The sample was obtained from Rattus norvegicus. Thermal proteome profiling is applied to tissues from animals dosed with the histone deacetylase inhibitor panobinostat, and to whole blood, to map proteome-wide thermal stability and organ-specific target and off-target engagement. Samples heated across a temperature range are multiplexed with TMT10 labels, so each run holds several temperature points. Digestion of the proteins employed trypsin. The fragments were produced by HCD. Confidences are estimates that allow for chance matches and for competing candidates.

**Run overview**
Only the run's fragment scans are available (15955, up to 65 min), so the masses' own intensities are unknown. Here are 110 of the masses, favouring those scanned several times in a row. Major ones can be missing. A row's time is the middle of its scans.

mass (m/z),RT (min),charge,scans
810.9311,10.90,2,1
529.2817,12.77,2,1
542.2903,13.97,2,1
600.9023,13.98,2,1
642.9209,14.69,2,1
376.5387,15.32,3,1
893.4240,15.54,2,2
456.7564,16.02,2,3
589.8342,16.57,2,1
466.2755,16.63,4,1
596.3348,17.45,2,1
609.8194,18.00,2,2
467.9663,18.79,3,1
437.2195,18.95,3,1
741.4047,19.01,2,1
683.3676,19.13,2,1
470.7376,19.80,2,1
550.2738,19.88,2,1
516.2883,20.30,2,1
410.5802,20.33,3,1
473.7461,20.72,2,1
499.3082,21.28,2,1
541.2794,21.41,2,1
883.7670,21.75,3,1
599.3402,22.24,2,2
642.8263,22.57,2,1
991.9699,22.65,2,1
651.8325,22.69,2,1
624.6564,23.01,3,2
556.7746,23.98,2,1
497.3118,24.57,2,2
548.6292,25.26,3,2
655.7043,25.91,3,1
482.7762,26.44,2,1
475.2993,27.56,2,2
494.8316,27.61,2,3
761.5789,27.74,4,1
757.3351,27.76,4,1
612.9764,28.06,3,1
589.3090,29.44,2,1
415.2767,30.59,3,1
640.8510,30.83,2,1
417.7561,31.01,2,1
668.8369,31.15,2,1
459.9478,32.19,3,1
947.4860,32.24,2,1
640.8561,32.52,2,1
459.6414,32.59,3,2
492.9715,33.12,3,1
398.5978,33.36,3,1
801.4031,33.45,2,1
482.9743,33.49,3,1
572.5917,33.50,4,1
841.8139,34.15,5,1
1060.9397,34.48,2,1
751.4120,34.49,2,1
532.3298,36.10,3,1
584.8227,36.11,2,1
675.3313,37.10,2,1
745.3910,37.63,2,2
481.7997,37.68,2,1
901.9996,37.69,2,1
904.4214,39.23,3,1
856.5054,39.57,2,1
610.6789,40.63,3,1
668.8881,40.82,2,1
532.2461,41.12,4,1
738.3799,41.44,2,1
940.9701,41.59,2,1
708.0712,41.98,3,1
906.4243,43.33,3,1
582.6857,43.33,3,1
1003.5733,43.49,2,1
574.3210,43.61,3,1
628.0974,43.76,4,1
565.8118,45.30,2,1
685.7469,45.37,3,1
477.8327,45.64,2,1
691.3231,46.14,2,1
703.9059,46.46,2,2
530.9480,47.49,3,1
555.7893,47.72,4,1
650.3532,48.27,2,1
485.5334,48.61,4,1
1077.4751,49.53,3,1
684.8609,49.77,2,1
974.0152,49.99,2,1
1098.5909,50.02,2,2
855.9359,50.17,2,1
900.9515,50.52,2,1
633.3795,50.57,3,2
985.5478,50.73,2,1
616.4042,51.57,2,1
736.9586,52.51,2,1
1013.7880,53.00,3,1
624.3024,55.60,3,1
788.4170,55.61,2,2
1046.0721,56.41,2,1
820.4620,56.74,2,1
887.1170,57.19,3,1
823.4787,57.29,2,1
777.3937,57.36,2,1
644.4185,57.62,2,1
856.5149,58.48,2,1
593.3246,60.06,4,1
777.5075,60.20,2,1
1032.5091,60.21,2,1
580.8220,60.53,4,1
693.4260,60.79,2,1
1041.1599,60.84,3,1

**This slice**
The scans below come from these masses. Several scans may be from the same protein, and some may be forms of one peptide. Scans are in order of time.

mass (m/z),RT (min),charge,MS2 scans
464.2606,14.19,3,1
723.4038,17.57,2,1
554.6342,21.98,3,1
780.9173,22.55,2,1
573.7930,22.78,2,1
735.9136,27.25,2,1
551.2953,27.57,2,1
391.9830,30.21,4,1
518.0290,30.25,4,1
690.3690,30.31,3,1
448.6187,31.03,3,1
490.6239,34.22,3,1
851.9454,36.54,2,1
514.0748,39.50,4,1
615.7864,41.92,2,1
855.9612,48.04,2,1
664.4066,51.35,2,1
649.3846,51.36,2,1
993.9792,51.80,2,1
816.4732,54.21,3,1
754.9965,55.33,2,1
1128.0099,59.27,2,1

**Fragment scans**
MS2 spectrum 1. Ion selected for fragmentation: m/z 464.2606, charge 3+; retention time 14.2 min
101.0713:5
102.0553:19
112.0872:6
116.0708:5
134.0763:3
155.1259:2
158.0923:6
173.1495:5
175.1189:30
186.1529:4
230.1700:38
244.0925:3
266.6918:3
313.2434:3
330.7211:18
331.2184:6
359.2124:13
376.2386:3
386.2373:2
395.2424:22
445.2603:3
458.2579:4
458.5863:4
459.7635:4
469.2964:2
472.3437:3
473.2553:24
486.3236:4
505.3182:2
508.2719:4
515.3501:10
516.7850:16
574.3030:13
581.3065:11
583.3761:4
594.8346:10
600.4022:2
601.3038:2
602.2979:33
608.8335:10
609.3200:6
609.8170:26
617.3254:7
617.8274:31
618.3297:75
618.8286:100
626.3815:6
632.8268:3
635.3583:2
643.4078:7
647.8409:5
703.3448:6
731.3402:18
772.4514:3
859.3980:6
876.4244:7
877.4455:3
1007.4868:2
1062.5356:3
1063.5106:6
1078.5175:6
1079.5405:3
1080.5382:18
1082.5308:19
Rank 1: [+229.1629]-ENEEQK[+229.1629]R
Reliability: 99%
From: Glutamate dehydrogenase 1, mitochondrial (Glud1, P10860)
What each peak is:
- y1, 175.1189
- y2²⁺, 266.6918
- y3²⁺, 330.7211
- y4²⁺, 395.2424
- y5²⁺, 459.7635
- y6²⁺, 516.7850
- b1, 359.2124
- b2, 473.2553
- b3, 602.2979
- b4, 731.3402
- b5, 859.3980
- b6²⁺, 608.8335
- y1-NH3, 158.0923
- y2-NH3, 515.3501
- y3-NH3, 643.4078
- y4-NH3, 772.4514
- y4-H2O²⁺, 386.2373
- y6-NH3²⁺, 508.2719
- a1, 331.2184
- a2, 445.2603
- a3, 574.3030
- a4, 703.3448
- precursor-H2O³⁺, 458.2579
- precursor-NH3³⁺, 458.5863
- imm Q, 101.0713
- imm E, 102.0553
- imm R-NH3, 112.0872
- cleaved tag, 230.1700

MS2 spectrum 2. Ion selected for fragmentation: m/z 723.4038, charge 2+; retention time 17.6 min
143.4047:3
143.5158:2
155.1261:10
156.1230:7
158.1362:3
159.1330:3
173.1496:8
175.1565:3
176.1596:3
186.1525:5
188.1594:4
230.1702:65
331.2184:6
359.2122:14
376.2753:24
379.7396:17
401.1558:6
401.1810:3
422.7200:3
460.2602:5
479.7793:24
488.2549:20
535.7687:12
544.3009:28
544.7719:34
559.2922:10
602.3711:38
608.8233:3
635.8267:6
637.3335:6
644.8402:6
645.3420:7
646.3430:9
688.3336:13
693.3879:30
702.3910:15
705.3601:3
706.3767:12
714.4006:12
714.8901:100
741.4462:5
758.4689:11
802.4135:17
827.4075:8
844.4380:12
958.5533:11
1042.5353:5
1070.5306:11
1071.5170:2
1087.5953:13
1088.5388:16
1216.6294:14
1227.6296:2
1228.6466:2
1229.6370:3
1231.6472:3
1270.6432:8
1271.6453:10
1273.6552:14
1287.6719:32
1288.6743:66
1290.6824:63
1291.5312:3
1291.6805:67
Rank 1: [+229.1629]-EEAERPEK[+229.1629]
Reliability: 99%
From: Glucosidase 2 subunit beta (Prkcsh, F7EM53)
What each peak is:
- y1, 376.2753
- y3, 602.3711
- y4, 758.4689
- y4²⁺, 379.7396
- y6, 958.5533
- y6²⁺, 479.7793
- y7, 1087.5953
- y7²⁺, 544.3009
- b1, 359.2122
- b2, 488.2549
- b3, 559.2922
- b4, 688.3336
- b5, 844.4380
- b5²⁺, 422.7200
- b7, 1070.5306
- b7²⁺, 535.7687
- y4-NH3, 741.4462
- b5-NH3, 827.4075
- a1, 331.2184
- a2, 460.2602
- a7, 1042.5353
- precursor-H2O²⁺, 714.4006
- precursor-NH3²⁺, 714.8901
- cleaved tag, 230.1702

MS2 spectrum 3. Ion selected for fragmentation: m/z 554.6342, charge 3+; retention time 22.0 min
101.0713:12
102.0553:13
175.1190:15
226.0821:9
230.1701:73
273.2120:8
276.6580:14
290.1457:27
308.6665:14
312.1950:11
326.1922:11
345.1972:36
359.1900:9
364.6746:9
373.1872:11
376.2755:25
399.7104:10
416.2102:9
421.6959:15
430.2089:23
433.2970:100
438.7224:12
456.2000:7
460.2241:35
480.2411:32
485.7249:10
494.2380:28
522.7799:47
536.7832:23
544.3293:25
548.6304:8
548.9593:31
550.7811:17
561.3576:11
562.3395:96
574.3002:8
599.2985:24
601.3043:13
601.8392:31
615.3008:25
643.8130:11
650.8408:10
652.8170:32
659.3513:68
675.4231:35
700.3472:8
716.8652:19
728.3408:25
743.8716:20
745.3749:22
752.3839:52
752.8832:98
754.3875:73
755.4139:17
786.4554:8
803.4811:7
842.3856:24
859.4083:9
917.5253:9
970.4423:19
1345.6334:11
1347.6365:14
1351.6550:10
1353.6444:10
Rank 1: [+229.1629]-DDRENQLEGK[+229.1629]
Reliability: 99%
From: Death-inducer obliterator 1 (Dido1, A0A8I5ZXE0)
What each peak is:
- y1, 376.2755
- y2, 433.2970
- y3, 562.3395
- y4, 675.4231
- y5, 803.4811
- y6, 917.5253
- y8²⁺, 601.8392
- y9²⁺, 659.3513
- b1, 345.1972
- b2, 460.2241
- b3²⁺, 308.6665
- b4²⁺, 373.1872
- b5, 859.4083
- b5²⁺, 430.2089
- b6²⁺, 494.2380
- b7²⁺, 550.7811
- b8²⁺, 615.3008
- b9²⁺, 643.8130
- y3-H2O, 544.3293
- y5-NH3, 786.4554
- y9-NH3²⁺, 650.8408
- b3-NH3, 599.2985
- b4-NH3, 728.3408
- b4-NH3²⁺, 364.6746
- b5-NH3, 842.3856
- b5-NH3²⁺, 421.6959
- b6-NH3, 970.4423
- b6-NH3²⁺, 485.7249
- precursor-H2O³⁺, 548.6304
- precursor-NH3³⁺, 548.9593
- imm Q, 101.0713
- imm E, 102.0553
- cleaved tag, 230.1701

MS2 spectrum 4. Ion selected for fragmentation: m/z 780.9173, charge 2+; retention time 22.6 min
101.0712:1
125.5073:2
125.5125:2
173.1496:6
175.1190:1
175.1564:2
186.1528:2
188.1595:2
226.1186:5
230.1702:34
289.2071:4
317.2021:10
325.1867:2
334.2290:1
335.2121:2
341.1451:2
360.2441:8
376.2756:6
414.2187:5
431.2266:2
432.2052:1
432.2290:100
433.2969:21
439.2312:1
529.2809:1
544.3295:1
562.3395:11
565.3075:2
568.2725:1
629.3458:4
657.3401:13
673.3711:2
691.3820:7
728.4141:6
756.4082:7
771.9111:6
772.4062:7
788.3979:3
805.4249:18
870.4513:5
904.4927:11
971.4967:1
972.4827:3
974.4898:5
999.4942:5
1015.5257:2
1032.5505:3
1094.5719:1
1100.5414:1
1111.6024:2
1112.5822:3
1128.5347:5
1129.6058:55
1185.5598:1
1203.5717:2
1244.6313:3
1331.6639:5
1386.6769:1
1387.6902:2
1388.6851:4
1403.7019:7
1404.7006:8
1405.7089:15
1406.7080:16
Rank 1: [+229.1629]-SDPQVNEEGK[+229.1629]
Reliability: 99%
From: AP-1 complex subunit gamma (Ap1g2, A6KGZ0)
What each peak is:
- y1, 376.2756
- y2, 433.2969
- y3, 562.3395
- y4, 691.3820
- y5, 805.4249
- y6, 904.4927
- y7, 1032.5505
- y8, 1129.6058
- y8²⁺, 565.3075
- y9, 1244.6313
- b1, 317.2021
- b2, 432.2290
- b3, 529.2809
- b4, 657.3401
- b5, 756.4082
- b6, 870.4513
- b7, 999.4942
- b8, 1128.5347
- b9, 1185.5598
- y3-H2O, 544.3295
- y4-H2O, 673.3711
- y5-NH3, 788.3979
- y7-NH3, 1015.5257
- y8-H2O, 1111.6024
- y8-NH3, 1112.5822
- b2-H2O, 414.2187
- a1, 289.2071
- a4, 629.3458
- a5, 728.4141
- a7, 971.4967
- a8, 1100.5414
- precursor-H2O²⁺, 771.9111
- precursor-NH3²⁺, 772.4062
- int PQ, 226.1186
- int PQV, 325.1867
- int DPQ, 341.1451
- int PQVN, 439.2312
- int PQVNE, 568.2725
- imm Q, 101.0712
- cleaved tag, 230.1702

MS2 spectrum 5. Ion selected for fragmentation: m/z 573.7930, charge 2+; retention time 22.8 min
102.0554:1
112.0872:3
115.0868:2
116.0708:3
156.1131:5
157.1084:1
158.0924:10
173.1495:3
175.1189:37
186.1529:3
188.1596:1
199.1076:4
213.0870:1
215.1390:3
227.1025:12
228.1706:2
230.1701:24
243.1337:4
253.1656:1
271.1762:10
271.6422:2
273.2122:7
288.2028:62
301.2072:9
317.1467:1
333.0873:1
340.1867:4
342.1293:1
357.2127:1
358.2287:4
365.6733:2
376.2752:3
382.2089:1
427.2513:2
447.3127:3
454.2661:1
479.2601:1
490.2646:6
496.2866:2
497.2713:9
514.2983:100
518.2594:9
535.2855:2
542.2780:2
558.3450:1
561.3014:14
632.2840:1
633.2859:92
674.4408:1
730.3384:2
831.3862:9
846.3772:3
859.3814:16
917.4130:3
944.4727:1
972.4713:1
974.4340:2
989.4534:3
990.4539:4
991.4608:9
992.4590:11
Rank 1: [+229.1629]-AGC[+57.0215]DPELR
Reliability: 99%
From: NF-kappa-B inhibitor alpha (Nfkbia, Q63746)
What each peak is:
- y1, 175.1189
- y2, 288.2028
- y4, 514.2983
- y7, 846.3772
- b1, 301.2072
- b2, 358.2287
- b3, 518.2594
- b4, 633.2859
- b5, 730.3384
- b6, 859.3814
- b7, 972.4713
- y1-H2O, 157.1084
- y1-NH3, 158.0924
- y2-NH3, 271.1762
- y4-H2O, 496.2866
- y4-NH3, 497.2713
- a1, 273.2122
- a3, 490.2646
- a6, 831.3862
- a7, 944.4727
- int PE-CO, 199.1076
- int DP, 213.0870
- int EL-CO, 215.1390
- int PE, 227.1025
- int EL, 243.1337
- int GC[+57.0215]D, 333.0873
- int PEL, 340.1867
- int DPE, 342.1293
- imm E, 102.0554
- imm R-NH3, 112.0872
- cleaved tag, 230.1701

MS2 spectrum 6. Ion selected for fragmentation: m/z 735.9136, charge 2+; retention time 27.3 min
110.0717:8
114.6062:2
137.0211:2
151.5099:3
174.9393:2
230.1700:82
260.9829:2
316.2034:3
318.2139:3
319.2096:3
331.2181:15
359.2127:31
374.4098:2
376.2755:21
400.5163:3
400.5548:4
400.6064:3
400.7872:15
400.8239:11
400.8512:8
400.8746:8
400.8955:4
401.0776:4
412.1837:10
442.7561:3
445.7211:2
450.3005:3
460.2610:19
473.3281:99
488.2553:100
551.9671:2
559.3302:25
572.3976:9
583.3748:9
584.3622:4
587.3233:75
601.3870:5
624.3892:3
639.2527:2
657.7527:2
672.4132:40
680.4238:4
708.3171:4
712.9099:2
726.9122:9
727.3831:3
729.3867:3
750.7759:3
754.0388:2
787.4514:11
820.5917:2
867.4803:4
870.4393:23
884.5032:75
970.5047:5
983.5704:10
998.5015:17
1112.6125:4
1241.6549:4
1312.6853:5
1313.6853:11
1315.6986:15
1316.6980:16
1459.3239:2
Rank 1: [+229.1629]-EEVPGEQPK[+229.1629]
Reliability: 99%
From: Glucosidase 2 subunit beta (Prkcsh, F7EM53)
What each peak is:
- y1, 376.2755
- y2, 473.3281
- y3, 601.3870
- y5, 787.4514
- y6, 884.5032
- y6²⁺, 442.7561
- y7, 983.5704
- y8, 1112.6125
- b1, 359.2127
- b2, 488.2553
- b3, 587.3233
- b6, 870.4393
- b7, 998.5015
- y3-H2O, 583.3748
- y3-NH3, 584.3622
- y6-NH3, 867.4803
- a1, 331.2181
- a2, 460.2610
- a3, 559.3302
- a7, 970.5047
- precursor-H2O²⁺, 726.9122
- int PGEQ, 412.1837
- cleaved tag, 230.1700

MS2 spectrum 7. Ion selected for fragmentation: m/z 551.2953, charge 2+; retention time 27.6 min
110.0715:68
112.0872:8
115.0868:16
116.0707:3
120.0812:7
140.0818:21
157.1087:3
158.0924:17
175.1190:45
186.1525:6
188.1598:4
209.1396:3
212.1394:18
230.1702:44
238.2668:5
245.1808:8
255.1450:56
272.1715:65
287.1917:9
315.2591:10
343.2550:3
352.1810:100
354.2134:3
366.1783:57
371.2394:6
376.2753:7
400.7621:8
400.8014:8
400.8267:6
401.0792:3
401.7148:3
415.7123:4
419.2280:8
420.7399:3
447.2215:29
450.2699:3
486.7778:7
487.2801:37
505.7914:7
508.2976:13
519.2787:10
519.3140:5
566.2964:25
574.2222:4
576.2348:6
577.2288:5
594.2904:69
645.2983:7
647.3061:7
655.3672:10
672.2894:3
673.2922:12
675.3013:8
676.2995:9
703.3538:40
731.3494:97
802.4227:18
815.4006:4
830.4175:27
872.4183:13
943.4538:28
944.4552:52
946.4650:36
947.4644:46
Rank 1: [+229.1629]-GC[+57.0215]FHVPR
Reliability: 99%
From: N-acylglucosamine 2-epimerase (Renbp, P51607)
What each peak is:
- y1, 175.1190
- y2, 272.1715
- y3, 371.2394
- y4, 508.2976
- y5, 655.3672
- y6, 815.4006
- b1, 287.1917
- b2, 447.2215
- b3, 594.2904
- b4, 731.3494
- b4²⁺, 366.1783
- b5, 830.4175
- b5²⁺, 415.7123
- y1-H2O, 157.1087
- y1-NH3, 158.0924
- y2-NH3, 255.1450
- y3-NH3, 354.2134
- a2, 419.2280
- a3, 566.2964
- a4, 703.3538
- a5, 802.4227
- imm H, 110.0715
- imm R-NH3, 112.0872
- imm F, 120.0812
- cleaved tag, 230.1702

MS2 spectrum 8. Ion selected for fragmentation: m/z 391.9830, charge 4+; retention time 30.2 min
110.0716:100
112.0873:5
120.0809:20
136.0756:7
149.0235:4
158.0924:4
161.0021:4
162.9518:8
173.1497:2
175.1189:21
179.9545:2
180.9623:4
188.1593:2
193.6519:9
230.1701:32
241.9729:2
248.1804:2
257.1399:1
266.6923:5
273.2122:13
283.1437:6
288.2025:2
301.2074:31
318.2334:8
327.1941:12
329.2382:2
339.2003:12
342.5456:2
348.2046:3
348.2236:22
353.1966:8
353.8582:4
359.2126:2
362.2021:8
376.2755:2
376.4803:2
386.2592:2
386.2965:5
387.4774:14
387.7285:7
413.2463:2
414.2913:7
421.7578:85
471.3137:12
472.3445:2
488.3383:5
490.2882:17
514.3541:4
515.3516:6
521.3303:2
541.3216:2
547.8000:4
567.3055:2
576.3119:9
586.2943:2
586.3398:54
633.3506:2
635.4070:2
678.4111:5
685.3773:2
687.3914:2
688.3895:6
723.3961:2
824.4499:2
Rank 1: [+229.1629]-AIGDHFYK[+229.1629]R
Reliability: 90%
From: Protein phosphatase 1G (Ppm1g, F1LNI5)
What each peak is:
- y1, 175.1189
- y2²⁺, 266.6923
- y3²⁺, 348.2236
- y4²⁺, 421.7578
- y5²⁺, 490.2882
- y5³⁺, 327.1941
- y6²⁺, 547.8000
- y7²⁺, 576.3119
- b1, 301.2074
- b2, 414.2913
- b3, 471.3137
- b4, 586.3398
- b5, 723.3961
- b5²⁺, 362.2021
- y1-NH3, 158.0924
- y2-NH3, 515.3516
- y3-NH3, 678.4111
- y4-NH3²⁺, 413.2463
- y7-H2O²⁺, 567.3055
- b5-H2O²⁺, 353.1966
- b8-NH3²⁺, 687.3914
- a1, 273.2122
- a2, 386.2965
- precursor-H2O⁴⁺, 387.4774
- int YK[+229.1629], 521.3303
- imm H, 110.0716
- imm R-NH3, 112.0873
- imm F, 120.0809
- imm Y, 136.0756
- cleaved tag, 230.1701
- precursor-H2O⁴⁺+i, 387.7285

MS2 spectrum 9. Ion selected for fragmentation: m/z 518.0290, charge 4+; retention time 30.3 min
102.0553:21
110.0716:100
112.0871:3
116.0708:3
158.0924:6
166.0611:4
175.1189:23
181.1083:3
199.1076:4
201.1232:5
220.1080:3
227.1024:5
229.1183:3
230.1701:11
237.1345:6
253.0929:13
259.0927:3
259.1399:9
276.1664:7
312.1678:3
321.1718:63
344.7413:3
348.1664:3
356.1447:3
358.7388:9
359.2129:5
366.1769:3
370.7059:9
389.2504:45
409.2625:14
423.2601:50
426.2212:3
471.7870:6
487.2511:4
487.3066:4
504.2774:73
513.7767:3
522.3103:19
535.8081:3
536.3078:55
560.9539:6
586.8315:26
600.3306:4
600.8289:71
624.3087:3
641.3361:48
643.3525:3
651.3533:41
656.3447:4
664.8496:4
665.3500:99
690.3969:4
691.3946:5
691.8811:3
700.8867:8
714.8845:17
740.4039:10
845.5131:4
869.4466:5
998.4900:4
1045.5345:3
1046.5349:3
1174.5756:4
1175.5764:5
Rank 1: [+229.1629]-EK[+229.1629]EPEEEVHDLTR
Reliability: 99%
From: FERM domain containing kindlin 3 (Fermt3, B2GVB9)
What each peak is:
- y1, 175.1189
- y2, 276.1664
- y3, 389.2504
- y4, 504.2774
- y5, 641.3361
- y5²⁺, 321.1718
- y6, 740.4039
- y6²⁺, 370.7059
- y7, 869.4466
- y8, 998.4900
- b1, 359.2129
- b2²⁺, 358.7388
- b3, 845.5131
- b3²⁺, 423.2601
- b4²⁺, 471.7870
- b5²⁺, 536.3078
- b6²⁺, 600.8289
- b7²⁺, 665.3500
- b8²⁺, 714.8845
- b10³⁺, 560.9539
- y1-NH3, 158.0924
- y2-NH3, 259.1399
- y4-NH3, 487.2511
- y5-NH3, 624.3087
- y5-H2O²⁺, 312.1678
- y7-H2O²⁺, 426.2212
- b7-H2O²⁺, 656.3447
- precursor-NH3⁴⁺, 513.7767
- int EP-CO, 199.1076
- int EV-CO, 201.1232
- int EP, 227.1024
- int EV, 229.1183
- int VH, 237.1345
- int HD, 253.0929
- int EE, 259.0927
- int EVH-H2O, 348.1664
- int EPE, 356.1447
- int EVH, 366.1769
- int K[+229.1629]E, 487.3066
- imm E, 102.0553
- imm H, 110.0716
- imm R-NH3, 112.0871
- cleaved tag, 230.1701

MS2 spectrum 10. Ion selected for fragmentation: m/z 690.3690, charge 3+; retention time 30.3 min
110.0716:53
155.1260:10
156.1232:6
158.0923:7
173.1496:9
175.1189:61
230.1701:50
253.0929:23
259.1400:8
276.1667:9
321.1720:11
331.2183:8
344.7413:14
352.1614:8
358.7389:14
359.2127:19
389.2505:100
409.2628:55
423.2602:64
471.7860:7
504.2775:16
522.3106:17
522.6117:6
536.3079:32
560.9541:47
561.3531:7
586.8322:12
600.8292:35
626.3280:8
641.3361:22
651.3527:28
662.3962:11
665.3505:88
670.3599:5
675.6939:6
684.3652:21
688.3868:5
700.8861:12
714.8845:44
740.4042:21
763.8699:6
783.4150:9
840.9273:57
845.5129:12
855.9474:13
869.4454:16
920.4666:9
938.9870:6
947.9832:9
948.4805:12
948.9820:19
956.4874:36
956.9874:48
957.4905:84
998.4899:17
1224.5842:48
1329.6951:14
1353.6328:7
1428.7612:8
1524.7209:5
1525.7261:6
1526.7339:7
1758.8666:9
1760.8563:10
The same neutral mass as scan 9, at another charge and at about the same time. Shared peaks include that scan's y2, y3, y4, y5, y5²⁺, y6, y7 and y8.
Rank 1: [+229.1629]-EK[+229.1629]EPEEEVHDLTR
Reliability: 99%
From: FERM domain containing kindlin 3 (Fermt3, B2GVB9)
What each peak is:
- y1, 175.1189
- y2, 276.1667
- y3, 389.2505
- y4, 504.2775
- y5, 641.3361
- y5²⁺, 321.1720
- y6, 740.4042
- y7, 869.4454
- y8, 998.4899
- y10, 1224.5842
- y11, 1353.6328
- y12²⁺, 855.9474
- b1, 359.2127
- b2²⁺, 358.7389
- b3, 845.5129
- b3²⁺, 423.2602
- b4²⁺, 471.7860
- b5²⁺, 536.3079
- b6²⁺, 600.8292
- b7, 1329.6951
- b7²⁺, 665.3505
- b8, 1428.7612
- b8²⁺, 714.8845
- b9²⁺, 783.4150
- b10²⁺, 840.9273
- y1-NH3, 158.0923
- y2-NH3, 259.1400
- b12-H2O²⁺, 938.9870
- a1, 331.2183
- precursor-H2O³⁺, 684.3652
- int HD, 253.0929
- int VHD, 352.1614
- imm H, 110.0716
- cleaved tag, 230.1701

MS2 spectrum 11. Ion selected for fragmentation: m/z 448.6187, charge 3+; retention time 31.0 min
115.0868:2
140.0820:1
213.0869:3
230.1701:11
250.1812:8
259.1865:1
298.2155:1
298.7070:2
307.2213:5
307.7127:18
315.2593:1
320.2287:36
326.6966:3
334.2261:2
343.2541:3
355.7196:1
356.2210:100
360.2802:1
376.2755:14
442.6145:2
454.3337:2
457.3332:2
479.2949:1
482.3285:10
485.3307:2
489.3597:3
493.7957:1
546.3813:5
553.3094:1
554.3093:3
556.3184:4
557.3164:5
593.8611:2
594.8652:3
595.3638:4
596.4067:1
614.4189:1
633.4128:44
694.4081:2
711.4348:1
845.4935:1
Rank 1: [+229.1629]-LRPN[+0.9840]SGIK[+229.1629]
Reliability: 99%
From: Cd209b protein (Clec4m, Q5BK08)
What each peak is:
- y1, 376.2755
- y2, 489.3597
- y3, 546.3813
- y4, 633.4128
- y6, 845.4935
- b1, 343.2541
- b2²⁺, 250.1812
- b3, 596.4067
- b3²⁺, 298.7070
- b4, 711.4348
- b4²⁺, 356.2210
- b2-NH3, 482.3285
- b4-NH3, 694.4081
- a1, 315.2593
- precursor-H2O³⁺, 442.6145
- int PN[+0.9840], 213.0869
- cleaved tag, 230.1701

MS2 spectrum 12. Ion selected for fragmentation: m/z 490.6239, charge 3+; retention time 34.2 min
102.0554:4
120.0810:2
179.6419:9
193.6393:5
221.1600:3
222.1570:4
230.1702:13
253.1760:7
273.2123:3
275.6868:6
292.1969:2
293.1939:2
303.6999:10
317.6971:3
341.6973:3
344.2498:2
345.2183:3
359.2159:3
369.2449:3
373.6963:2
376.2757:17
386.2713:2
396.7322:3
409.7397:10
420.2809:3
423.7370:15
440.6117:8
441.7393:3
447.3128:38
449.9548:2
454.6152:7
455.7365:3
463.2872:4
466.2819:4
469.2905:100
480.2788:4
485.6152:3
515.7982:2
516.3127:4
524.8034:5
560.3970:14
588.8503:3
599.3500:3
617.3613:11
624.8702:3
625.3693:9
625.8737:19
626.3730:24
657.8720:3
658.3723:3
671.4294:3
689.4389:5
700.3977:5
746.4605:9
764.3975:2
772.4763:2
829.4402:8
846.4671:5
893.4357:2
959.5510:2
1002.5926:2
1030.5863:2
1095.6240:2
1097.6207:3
Rank 1: [+229.1629]-RFTM[+15.9949]ELAK[+229.1629]
Reliability: 99%
From: Glutamate dehydrogenase 1, mitochondrial (Glud1, P10860)
What each peak is:
- y1, 376.2757
- y2, 447.3128
- y3, 560.3970
- y4, 689.4389
- b1, 386.2713
- b1²⁺, 193.6393
- b3²⁺, 317.6971
- b5²⁺, 455.7365
- y4-H2O, 671.4294
- y5-CH4SO, 772.4763
- y5-H2O²⁺, 409.7397
- b2-NH3, 516.3127
- b3-NH3, 617.3613
- b4-NH3, 764.3975
- b5-CH4SO, 846.4671
- b5-NH3, 893.4357
- b6-CH4SO, 959.5510
- b7-CH4SO, 1030.5863
- precursor-CH4SO³⁺, 469.2905
- imm E, 102.0554
- imm F, 120.0810
- cleaved tag, 230.1702

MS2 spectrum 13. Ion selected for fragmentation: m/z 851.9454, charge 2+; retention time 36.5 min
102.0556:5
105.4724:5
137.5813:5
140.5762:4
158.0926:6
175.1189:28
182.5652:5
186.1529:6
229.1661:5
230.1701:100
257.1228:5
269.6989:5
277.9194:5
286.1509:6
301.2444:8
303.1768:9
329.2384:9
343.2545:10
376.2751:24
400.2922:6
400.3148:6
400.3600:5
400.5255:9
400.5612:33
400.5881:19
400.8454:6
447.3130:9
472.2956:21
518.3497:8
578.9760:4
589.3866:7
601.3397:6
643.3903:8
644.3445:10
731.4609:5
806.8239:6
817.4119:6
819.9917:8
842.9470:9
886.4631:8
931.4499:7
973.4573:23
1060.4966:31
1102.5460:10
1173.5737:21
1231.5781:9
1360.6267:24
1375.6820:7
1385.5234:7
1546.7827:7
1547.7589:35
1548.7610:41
Rank 1: [+229.1629]-LEESENELVQQR
Reliability: 99%
From: Uncharacterized protein (Trim30d, A0ABK0L4N2)
What each peak is:
- y1, 175.1189
- y2, 303.1768
- y5, 643.3903
- y7, 886.4631
- y9, 1102.5460
- y10, 1231.5781
- y11, 1360.6267
- b1, 343.2545
- b2, 472.2956
- b3, 601.3397
- b5, 817.4119
- b6, 931.4499
- b7, 1060.4966
- b8, 1173.5737
- y1-NH3, 158.0926
- y2-NH3, 286.1509
- precursor-H2O²⁺, 842.9470
- imm E, 102.0556
- cleaved tag, 230.1701

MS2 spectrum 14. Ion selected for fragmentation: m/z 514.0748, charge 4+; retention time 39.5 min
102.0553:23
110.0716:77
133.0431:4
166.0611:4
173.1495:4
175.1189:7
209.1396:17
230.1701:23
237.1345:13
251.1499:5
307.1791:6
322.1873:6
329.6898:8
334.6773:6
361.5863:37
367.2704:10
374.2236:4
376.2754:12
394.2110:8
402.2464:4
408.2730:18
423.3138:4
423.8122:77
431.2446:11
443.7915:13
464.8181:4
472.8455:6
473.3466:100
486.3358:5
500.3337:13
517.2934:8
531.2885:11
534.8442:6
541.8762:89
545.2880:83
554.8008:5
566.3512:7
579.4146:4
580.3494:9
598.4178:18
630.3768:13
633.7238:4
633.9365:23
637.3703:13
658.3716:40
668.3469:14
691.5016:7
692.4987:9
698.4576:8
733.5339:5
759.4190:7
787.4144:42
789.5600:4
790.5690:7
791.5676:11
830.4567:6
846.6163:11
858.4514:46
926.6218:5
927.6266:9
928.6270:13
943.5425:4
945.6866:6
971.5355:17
Rank 1: [+229.1629]-GSGNLEAIHVIK[+229.1629]K[+229.1629]
Reliability: 99%
From: T-complex protein 1 subunit beta (Cct2, Q5XIM9)
What each peak is:
- y1, 376.2754
- y2, 733.5339
- y2²⁺, 367.2704
- y3, 846.6163
- y3²⁺, 423.8122
- y4, 945.6866
- y4²⁺, 473.3466
- y5²⁺, 541.8762
- y5³⁺, 361.5863
- y6²⁺, 598.4178
- y7²⁺, 633.9365
- y8²⁺, 698.4576
- b2, 374.2236
- b3, 431.2446
- b4, 545.2880
- b5, 658.3716
- b6, 787.4144
- b7, 858.4514
- b8, 971.5355
- b9²⁺, 554.8008
- a4, 517.2934
- a5, 630.3768
- a6, 759.4190
- a7, 830.4567
- a8, 943.5425
- int HV-CO, 209.1396
- int HV, 237.1345
- int IH, 251.1499
- int AIH, 322.1873
- imm E, 102.0553
- imm H, 110.0716
- cleaved tag, 230.1701

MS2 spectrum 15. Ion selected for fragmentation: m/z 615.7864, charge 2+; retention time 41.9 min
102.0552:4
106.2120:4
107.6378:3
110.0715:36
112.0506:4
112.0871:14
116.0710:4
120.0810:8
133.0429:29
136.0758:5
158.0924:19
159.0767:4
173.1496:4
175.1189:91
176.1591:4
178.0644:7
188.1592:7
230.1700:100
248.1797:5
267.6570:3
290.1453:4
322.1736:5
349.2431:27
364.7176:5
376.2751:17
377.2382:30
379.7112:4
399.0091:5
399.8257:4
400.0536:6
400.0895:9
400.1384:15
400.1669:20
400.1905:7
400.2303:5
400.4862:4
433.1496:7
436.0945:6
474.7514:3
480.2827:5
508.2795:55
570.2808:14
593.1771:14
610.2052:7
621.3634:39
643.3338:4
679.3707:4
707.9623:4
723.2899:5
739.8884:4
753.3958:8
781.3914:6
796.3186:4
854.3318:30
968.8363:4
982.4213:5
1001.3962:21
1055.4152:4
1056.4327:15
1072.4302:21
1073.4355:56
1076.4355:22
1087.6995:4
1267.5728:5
Rank 1: [+229.1629]-FMIC[+57.0215]C[+57.0215]DR
Reliability: 99%
From: Death-inducer obliterator 1 (Dido1, A0A8I5ZXE0)
What each peak is:
- y1, 175.1189
- y2, 290.1453
- y4, 610.2052
- y5, 723.2899
- y6, 854.3318
- b1, 377.2382
- b2, 508.2795
- b3, 621.3634
- b4, 781.3914
- y1-NH3, 158.0924
- y3-NH3, 433.1496
- y4-NH3, 593.1771
- a1, 349.2431
- a2, 480.2827
- a4, 753.3958
- int C[+57.0215]C[+57.0215]D, 436.0945
- imm R-NH3, 112.0871
- imm F, 120.0810
- imm C(cam), 133.0429
- cleaved tag, 230.1700

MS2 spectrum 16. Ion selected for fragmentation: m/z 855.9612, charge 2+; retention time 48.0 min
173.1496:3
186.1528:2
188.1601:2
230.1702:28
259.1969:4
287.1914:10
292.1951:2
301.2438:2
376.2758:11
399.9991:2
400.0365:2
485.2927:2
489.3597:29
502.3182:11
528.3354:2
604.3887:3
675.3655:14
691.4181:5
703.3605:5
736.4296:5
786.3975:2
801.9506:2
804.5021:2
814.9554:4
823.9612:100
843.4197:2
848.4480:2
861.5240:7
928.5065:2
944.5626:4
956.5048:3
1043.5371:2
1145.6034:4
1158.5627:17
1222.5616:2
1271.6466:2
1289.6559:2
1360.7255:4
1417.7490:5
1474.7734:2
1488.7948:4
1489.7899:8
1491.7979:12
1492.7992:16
Rank 1: [+229.1629]-GPTW[+31.9898]M[+15.9949]GLSDLK[+229.1629]
Reliability: 90%
From: Cd209b protein (Clec4m, Q5BK08)
What each peak is:
- y1, 376.2758
- y2, 489.3597
- y3, 604.3887
- y4, 691.4181
- y5, 804.5021
- y6, 861.5240
- b1, 287.1914
- b3, 485.2927
- b4, 703.3605
- b9, 1222.5616
- y7-CH4SO, 944.5626
- y10-CH4SO, 1360.7255
- b5-CH4SO, 786.3975
- b6-CH4SO, 843.4197
- b7-CH4SO, 956.5048
- b8-CH4SO, 1043.5371
- b9-CH4SO, 1158.5627
- b10-CH4SO, 1271.6466
- a1, 259.1969
- a4, 675.3655
- precursor-CH4SO²⁺, 823.9612
- cleaved tag, 230.1702

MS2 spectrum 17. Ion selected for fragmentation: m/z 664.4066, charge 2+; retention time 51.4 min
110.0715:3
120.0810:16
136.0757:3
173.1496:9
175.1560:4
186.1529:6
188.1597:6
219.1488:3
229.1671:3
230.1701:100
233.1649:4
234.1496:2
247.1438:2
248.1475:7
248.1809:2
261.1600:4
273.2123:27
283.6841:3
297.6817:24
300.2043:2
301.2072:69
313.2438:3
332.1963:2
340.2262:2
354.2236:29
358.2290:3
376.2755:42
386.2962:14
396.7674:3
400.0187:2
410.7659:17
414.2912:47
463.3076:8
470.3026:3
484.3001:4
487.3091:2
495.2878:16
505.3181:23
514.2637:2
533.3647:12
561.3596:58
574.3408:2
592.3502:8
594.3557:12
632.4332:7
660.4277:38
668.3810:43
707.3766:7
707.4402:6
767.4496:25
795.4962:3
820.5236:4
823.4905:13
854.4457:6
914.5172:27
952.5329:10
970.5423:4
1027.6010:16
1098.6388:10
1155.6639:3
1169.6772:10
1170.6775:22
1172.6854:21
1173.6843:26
Rank 1: [+229.1629]-ALFVYEK[+229.1629]
Reliability: 99%
From: E3 ubiquitin-protein ligase RNF167 (Rnf167, Q5XIL0)
What each peak is:
- y1, 376.2755
- y2, 505.3181
- y3, 668.3810
- y4, 767.4496
- y5, 914.5172
- y6, 1027.6010
- b1, 301.2072
- b2, 414.2912
- b3, 561.3596
- b4, 660.4277
- b5, 823.4905
- b6, 952.5329
- y2-H2O, 487.3091
- a1, 273.2123
- a2, 386.2962
- a3, 533.3647
- a4, 632.4332
- a5, 795.4962
- int FV-CO, 219.1488
- int LF-CO, 233.1649
- int FV, 247.1438
- int LF, 261.1600
- imm F, 120.0810
- imm Y, 136.0757
- cleaved tag, 230.1701

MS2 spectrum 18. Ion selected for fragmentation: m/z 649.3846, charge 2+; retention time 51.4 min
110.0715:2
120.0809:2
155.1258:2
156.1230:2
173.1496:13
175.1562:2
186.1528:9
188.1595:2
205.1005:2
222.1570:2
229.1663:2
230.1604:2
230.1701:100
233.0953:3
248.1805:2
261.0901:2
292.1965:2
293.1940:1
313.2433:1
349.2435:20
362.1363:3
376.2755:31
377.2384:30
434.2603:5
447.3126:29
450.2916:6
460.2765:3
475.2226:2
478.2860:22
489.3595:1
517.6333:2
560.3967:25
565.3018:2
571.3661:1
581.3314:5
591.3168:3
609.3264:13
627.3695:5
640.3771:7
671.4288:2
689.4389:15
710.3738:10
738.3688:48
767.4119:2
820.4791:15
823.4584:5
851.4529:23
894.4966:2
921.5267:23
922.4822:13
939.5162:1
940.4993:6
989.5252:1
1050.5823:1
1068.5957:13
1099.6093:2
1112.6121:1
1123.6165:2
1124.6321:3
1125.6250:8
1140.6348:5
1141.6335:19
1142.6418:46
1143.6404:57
Against scan 12, the neutral mass is about 172.10 Da lighter. Shared peaks include scan 12's y1, y2, y3 and y4.
Rank 1: [+229.1629]-FTMELAK[+229.1629]
Reliability: 99%
From: Glutamate dehydrogenase 1, mitochondrial (Glud1, P10860)
What each peak is:
- y1, 376.2755
- y2, 447.3126
- y3, 560.3967
- y4, 689.4389
- y5, 820.4791
- y6, 921.5267
- b1, 377.2384
- b2, 478.2860
- b3, 609.3264
- b4, 738.3688
- b5, 851.4529
- b6, 922.4822
- y4-H2O, 671.4288
- b2-H2O, 460.2765
- b3-H2O, 591.3168
- a1, 349.2435
- a2, 450.2916
- a3, 581.3314
- a4, 710.3738
- a5, 823.4584
- a6, 894.4966
- precursor-H2O²⁺, 640.3771
- int TM-CO, 205.1005
- int TM, 233.0953
- int ME, 261.0901
- int TME, 362.1363
- int TMEL, 475.2226
- imm F, 120.0809
- cleaved tag, 230.1701

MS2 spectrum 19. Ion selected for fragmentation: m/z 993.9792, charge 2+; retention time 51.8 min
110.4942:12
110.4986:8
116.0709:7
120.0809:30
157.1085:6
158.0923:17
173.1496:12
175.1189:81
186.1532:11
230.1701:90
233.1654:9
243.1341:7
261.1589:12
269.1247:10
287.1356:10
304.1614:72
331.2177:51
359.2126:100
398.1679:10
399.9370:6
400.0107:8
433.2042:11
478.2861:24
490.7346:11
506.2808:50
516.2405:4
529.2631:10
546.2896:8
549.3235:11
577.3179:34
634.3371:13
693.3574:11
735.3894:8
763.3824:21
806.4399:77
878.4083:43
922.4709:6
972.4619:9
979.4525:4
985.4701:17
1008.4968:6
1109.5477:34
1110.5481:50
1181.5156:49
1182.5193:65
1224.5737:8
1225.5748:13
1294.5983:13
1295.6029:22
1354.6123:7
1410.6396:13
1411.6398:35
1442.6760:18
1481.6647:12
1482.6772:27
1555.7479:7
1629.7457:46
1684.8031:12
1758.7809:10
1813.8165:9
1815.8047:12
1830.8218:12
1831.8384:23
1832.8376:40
Rank 1: [+229.1629]-EFAGEDTSDLFLEER
Reliability: 99%
From: Exportin-1 (Xpo1, Q80U96)
What each peak is:
- y1, 175.1189
- y2, 304.1614
- y3, 433.2042
- y4, 546.2896
- y5, 693.3574
- y6, 806.4399
- y8, 1008.4968
- y9, 1109.5477
- y10, 1224.5737
- y12, 1410.6396
- y13, 1481.6647
- b1, 359.2126
- b2, 506.2808
- b3, 577.3179
- b4, 634.3371
- b5, 763.3824
- b6, 878.4083
- b7, 979.4525
- b9, 1181.5156
- b10, 1294.5983
- y1-H2O, 157.1085
- y1-NH3, 158.0923
- y2-NH3, 287.1356
- y4-NH3, 529.2631
- a1, 331.2177
- a2, 478.2861
- a3, 549.3235
- a5, 735.3894
- precursor-NH3²⁺, 985.4701
- int LF-CO, 233.1654
- int LE, 243.1341
- int LF, 261.1589
- imm F, 120.0809
- cleaved tag, 230.1701
- b9+i, 1182.5193

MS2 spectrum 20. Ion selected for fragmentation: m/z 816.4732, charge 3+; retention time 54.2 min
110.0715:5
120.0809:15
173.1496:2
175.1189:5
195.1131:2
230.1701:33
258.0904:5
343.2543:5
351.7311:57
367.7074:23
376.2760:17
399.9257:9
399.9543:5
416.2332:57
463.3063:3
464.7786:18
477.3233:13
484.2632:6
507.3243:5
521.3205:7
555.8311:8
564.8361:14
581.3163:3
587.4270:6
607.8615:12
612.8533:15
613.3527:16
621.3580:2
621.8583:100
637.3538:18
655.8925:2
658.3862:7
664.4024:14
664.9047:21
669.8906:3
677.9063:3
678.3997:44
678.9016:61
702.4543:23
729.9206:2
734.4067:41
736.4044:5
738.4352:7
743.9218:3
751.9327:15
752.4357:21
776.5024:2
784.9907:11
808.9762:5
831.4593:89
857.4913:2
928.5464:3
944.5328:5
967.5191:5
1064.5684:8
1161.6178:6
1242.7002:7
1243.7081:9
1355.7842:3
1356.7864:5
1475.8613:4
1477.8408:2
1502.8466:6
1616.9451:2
Rank 1: [+229.1629]-K[+229.1629]DPELSNIFLPPC[+57.0215]TK[+229.1629] as its M+1 isotope
Reliability: 99%
From: AP-1 complex subunit gamma (Ap1g2, A6KGZ0)
What each peak is:
- y1, 376.2760
- y2, 477.3233
- y3, 637.3538
- y4, 734.4067
- y4²⁺, 367.7074
- y5, 831.4593
- y5²⁺, 416.2332
- b1, 587.4270
- b2, 702.4543
- b2²⁺, 351.7311
- b4, 928.5464
- b4²⁺, 464.7786
- b5²⁺, 521.3205
- b6²⁺, 564.8361
- b7, 1242.7002
- b7²⁺, 621.8583
- b8, 1355.7842
- b8²⁺, 678.3997
- b9²⁺, 751.9327
- b6-H2O²⁺, 555.8311
- b7-H2O²⁺, 612.8533
- b8-NH3²⁺, 669.8906
- int PP, 195.1131
- int PC[+57.0215], 258.0904
- imm F, 120.0809
- cleaved tag, 230.1701
- b7-H2O²⁺+i, 613.3527
- b8²⁺+i, 678.9016
- b9²⁺+i, 752.4357
- b7+i, 1243.7081
- b8+i, 1356.7864

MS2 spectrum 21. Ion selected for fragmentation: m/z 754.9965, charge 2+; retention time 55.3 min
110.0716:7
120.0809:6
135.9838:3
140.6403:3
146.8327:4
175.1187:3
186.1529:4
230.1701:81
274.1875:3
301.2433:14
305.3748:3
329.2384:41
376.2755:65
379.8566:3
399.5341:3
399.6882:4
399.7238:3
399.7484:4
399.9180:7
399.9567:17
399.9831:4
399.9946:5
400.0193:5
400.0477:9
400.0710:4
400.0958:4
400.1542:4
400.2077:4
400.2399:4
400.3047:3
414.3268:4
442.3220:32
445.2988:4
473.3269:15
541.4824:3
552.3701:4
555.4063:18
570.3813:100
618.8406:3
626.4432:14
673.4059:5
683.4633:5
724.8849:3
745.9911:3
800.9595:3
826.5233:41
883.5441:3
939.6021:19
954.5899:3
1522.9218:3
Rank 1: [+229.1629]-VIIAEALPPK[+229.1629]
Reliability: 99%
From: Polyamine-transporting ATPase 13A3 (Atp13a3, A6JRU6)
What each peak is:
- y1, 376.2755
- y2, 473.3269
- y3, 570.3813
- y4, 683.4633
- y6, 883.5441
- y7, 954.5899
- b1, 329.2384
- b2, 442.3220
- b3, 555.4063
- b4, 626.4432
- b6, 826.5233
- b7, 939.6021
- y3-H2O, 552.3701
- a1, 301.2433
- a2, 414.3268
- precursor-H2O²⁺, 745.9911
- cleaved tag, 230.1701

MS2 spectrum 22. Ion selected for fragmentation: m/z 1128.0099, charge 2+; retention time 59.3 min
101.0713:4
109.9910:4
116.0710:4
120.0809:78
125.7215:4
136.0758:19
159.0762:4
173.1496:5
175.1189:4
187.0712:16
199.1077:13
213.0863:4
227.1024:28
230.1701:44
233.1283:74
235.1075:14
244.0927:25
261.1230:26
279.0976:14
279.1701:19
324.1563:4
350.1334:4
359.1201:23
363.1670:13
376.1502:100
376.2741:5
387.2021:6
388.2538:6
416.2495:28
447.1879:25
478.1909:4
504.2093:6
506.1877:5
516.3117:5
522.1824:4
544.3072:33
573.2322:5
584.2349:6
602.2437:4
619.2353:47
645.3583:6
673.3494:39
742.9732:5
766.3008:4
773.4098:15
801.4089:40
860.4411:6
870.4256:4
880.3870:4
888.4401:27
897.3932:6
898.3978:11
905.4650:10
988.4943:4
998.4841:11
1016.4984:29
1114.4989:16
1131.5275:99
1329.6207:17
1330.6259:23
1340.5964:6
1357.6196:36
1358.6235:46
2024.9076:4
Rank 1: [+229.1629]-WQEQSQDPEPYDAGDFL as its M+1 isotope
Reliability: 99%
From: Paladin (Pald1, D3ZCT5)
What each peak is:
- y2, 279.1701
- y8, 897.3932
- b1, 416.2495
- b2, 544.3072
- b3, 673.3494
- b4, 801.4089
- b5, 888.4401
- b6, 1016.4984
- b7, 1131.5275
- b9, 1357.6196
- b5-H2O, 870.4256
- b6-H2O, 998.4841
- b7-NH3, 1114.4989
- b9-NH3, 1340.5964
- a1, 388.2538
- a2, 516.3117
- a3, 645.3583
- a4, 773.4098
- a5, 860.4411
- a9, 1329.6207
- int DA-CO, 159.0762
- int DA, 187.0712
- int PE-CO, 199.1077
- int DP, 213.0863
- int PE, 227.1024
- int PY-CO, 233.1283
- int QD, 244.0927
- int PY, 261.1230
- int YD, 279.0976
- int PEP, 324.1563
- int YDA, 350.1334
- int DAGD, 359.1201
- int PYD, 376.1502
- int PYDA, 447.1879
- int PYDAG, 504.2093
- int PEPYD, 602.2437
- int PYDAGD, 619.2353
- imm Q, 101.0713
- imm F, 120.0809
- imm Y, 136.0758
- cleaved tag, 230.1701
- y8+i, 898.3978
- a9+i, 1330.6259
- b9+i, 1358.6235

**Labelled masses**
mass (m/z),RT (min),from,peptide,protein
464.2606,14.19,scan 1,[+229.1629]-ENEEQK[+229.1629]R,Glud1
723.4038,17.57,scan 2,[+229.1629]-EEAERPEK[+229.1629],Prkcsh
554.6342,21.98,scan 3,[+229.1629]-DDRENQLEGK[+229.1629],Dido1
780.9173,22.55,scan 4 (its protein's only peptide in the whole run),[+229.1629]-SDPQVNEEGK[+229.1629],Ap1g2 (rests on one peptide)
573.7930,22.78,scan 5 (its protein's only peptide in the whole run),[+229.1629]-AGC[+57.0215]DPELR,Nfkbia (rests on one peptide)
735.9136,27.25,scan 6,[+229.1629]-EEVPGEQPK[+229.1629],Prkcsh
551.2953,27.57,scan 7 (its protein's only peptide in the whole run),[+229.1629]-GC[+57.0215]FHVPR,Renbp (rests on one peptide)
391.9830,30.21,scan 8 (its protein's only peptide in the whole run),[+229.1629]-AIGDHFYK[+229.1629]R,Ppm1g (rests on one peptide)
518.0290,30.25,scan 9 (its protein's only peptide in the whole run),[+229.1629]-EK[+229.1629]EPEEEVHDLTR,Fermt3 (rests on one peptide)
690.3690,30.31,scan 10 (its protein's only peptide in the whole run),[+229.1629]-EK[+229.1629]EPEEEVHDLTR,Fermt3 (rests on one peptide)
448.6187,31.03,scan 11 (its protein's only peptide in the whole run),[+229.1629]-LRPN[+0.9840]SGIK[+229.1629],Clec4m (rests on one peptide)
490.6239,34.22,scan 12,[+229.1629]-RFTM[+15.9949]ELAK[+229.1629],Glud1
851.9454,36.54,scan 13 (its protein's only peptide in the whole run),[+229.1629]-LEESENELVQQR,Trim30d (rests on one peptide)
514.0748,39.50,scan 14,[+229.1629]-GSGNLEAIHVIK[+229.1629]K[+229.1629],Cct2
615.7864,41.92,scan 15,[+229.1629]-FMIC[+57.0215]C[+57.0215]DR,Dido1
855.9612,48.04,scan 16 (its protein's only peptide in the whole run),[+229.1629]-GPTW[+31.9898]M[+15.9949]GLSDLK[+229.1629],Clec4m (rests on one peptide)
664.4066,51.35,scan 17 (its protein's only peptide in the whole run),[+229.1629]-ALFVYEK[+229.1629],Rnf167 (rests on one peptide)
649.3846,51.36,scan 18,[+229.1629]-FTMELAK[+229.1629],Glud1
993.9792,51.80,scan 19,[+229.1629]-EFAGEDTSDLFLEER,Xpo1
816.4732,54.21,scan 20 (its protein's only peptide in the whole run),[+229.1629]-K[+229.1629]DPELSNIFLPPC[+57.0215]TK[+229.1629] as its M+1 isotope,Ap1g2 (rests on one peptide)
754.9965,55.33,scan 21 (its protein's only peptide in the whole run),[+229.1629]-VIIAEALPPK[+229.1629],Atp13a3 (rests on one peptide)
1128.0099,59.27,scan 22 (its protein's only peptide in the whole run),[+229.1629]-WQEQSQDPEPYDAGDFL as its M+1 isotope,Pald1 (rests on one peptide)

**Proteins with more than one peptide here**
- Scans 1, 12 and 18: 3 peptides of Glutamate dehydrogenase 1, mitochondrial (Glud1, P10860). These scans cover residues 93-99 and 204-211 of its 558 residues.
- Scans 2 and 6: 2 peptides of Glucosidase 2 subunit beta (Prkcsh, F7EM53). These scans cover residues 180-187 and 325-333 of its 525 residues.
- Scans 3 and 15: 2 peptides of Death-inducer obliterator 1 (Dido1, A0A8I5ZXE0). These scans cover residues 229-238 and 278-284 of its 2258 residues.
- Scans 4 and 20: 2 peptides of AP-1 complex subunit gamma (Ap1g2, A6KGZ0). These scans cover residues 167-181 and 563-572 of its 728 residues.
- Scans 11 and 16: 2 peptides of Cd209b protein (Clec4m, Q5BK08). These scans cover residues 40-47 and 258-268 of its 333 residues.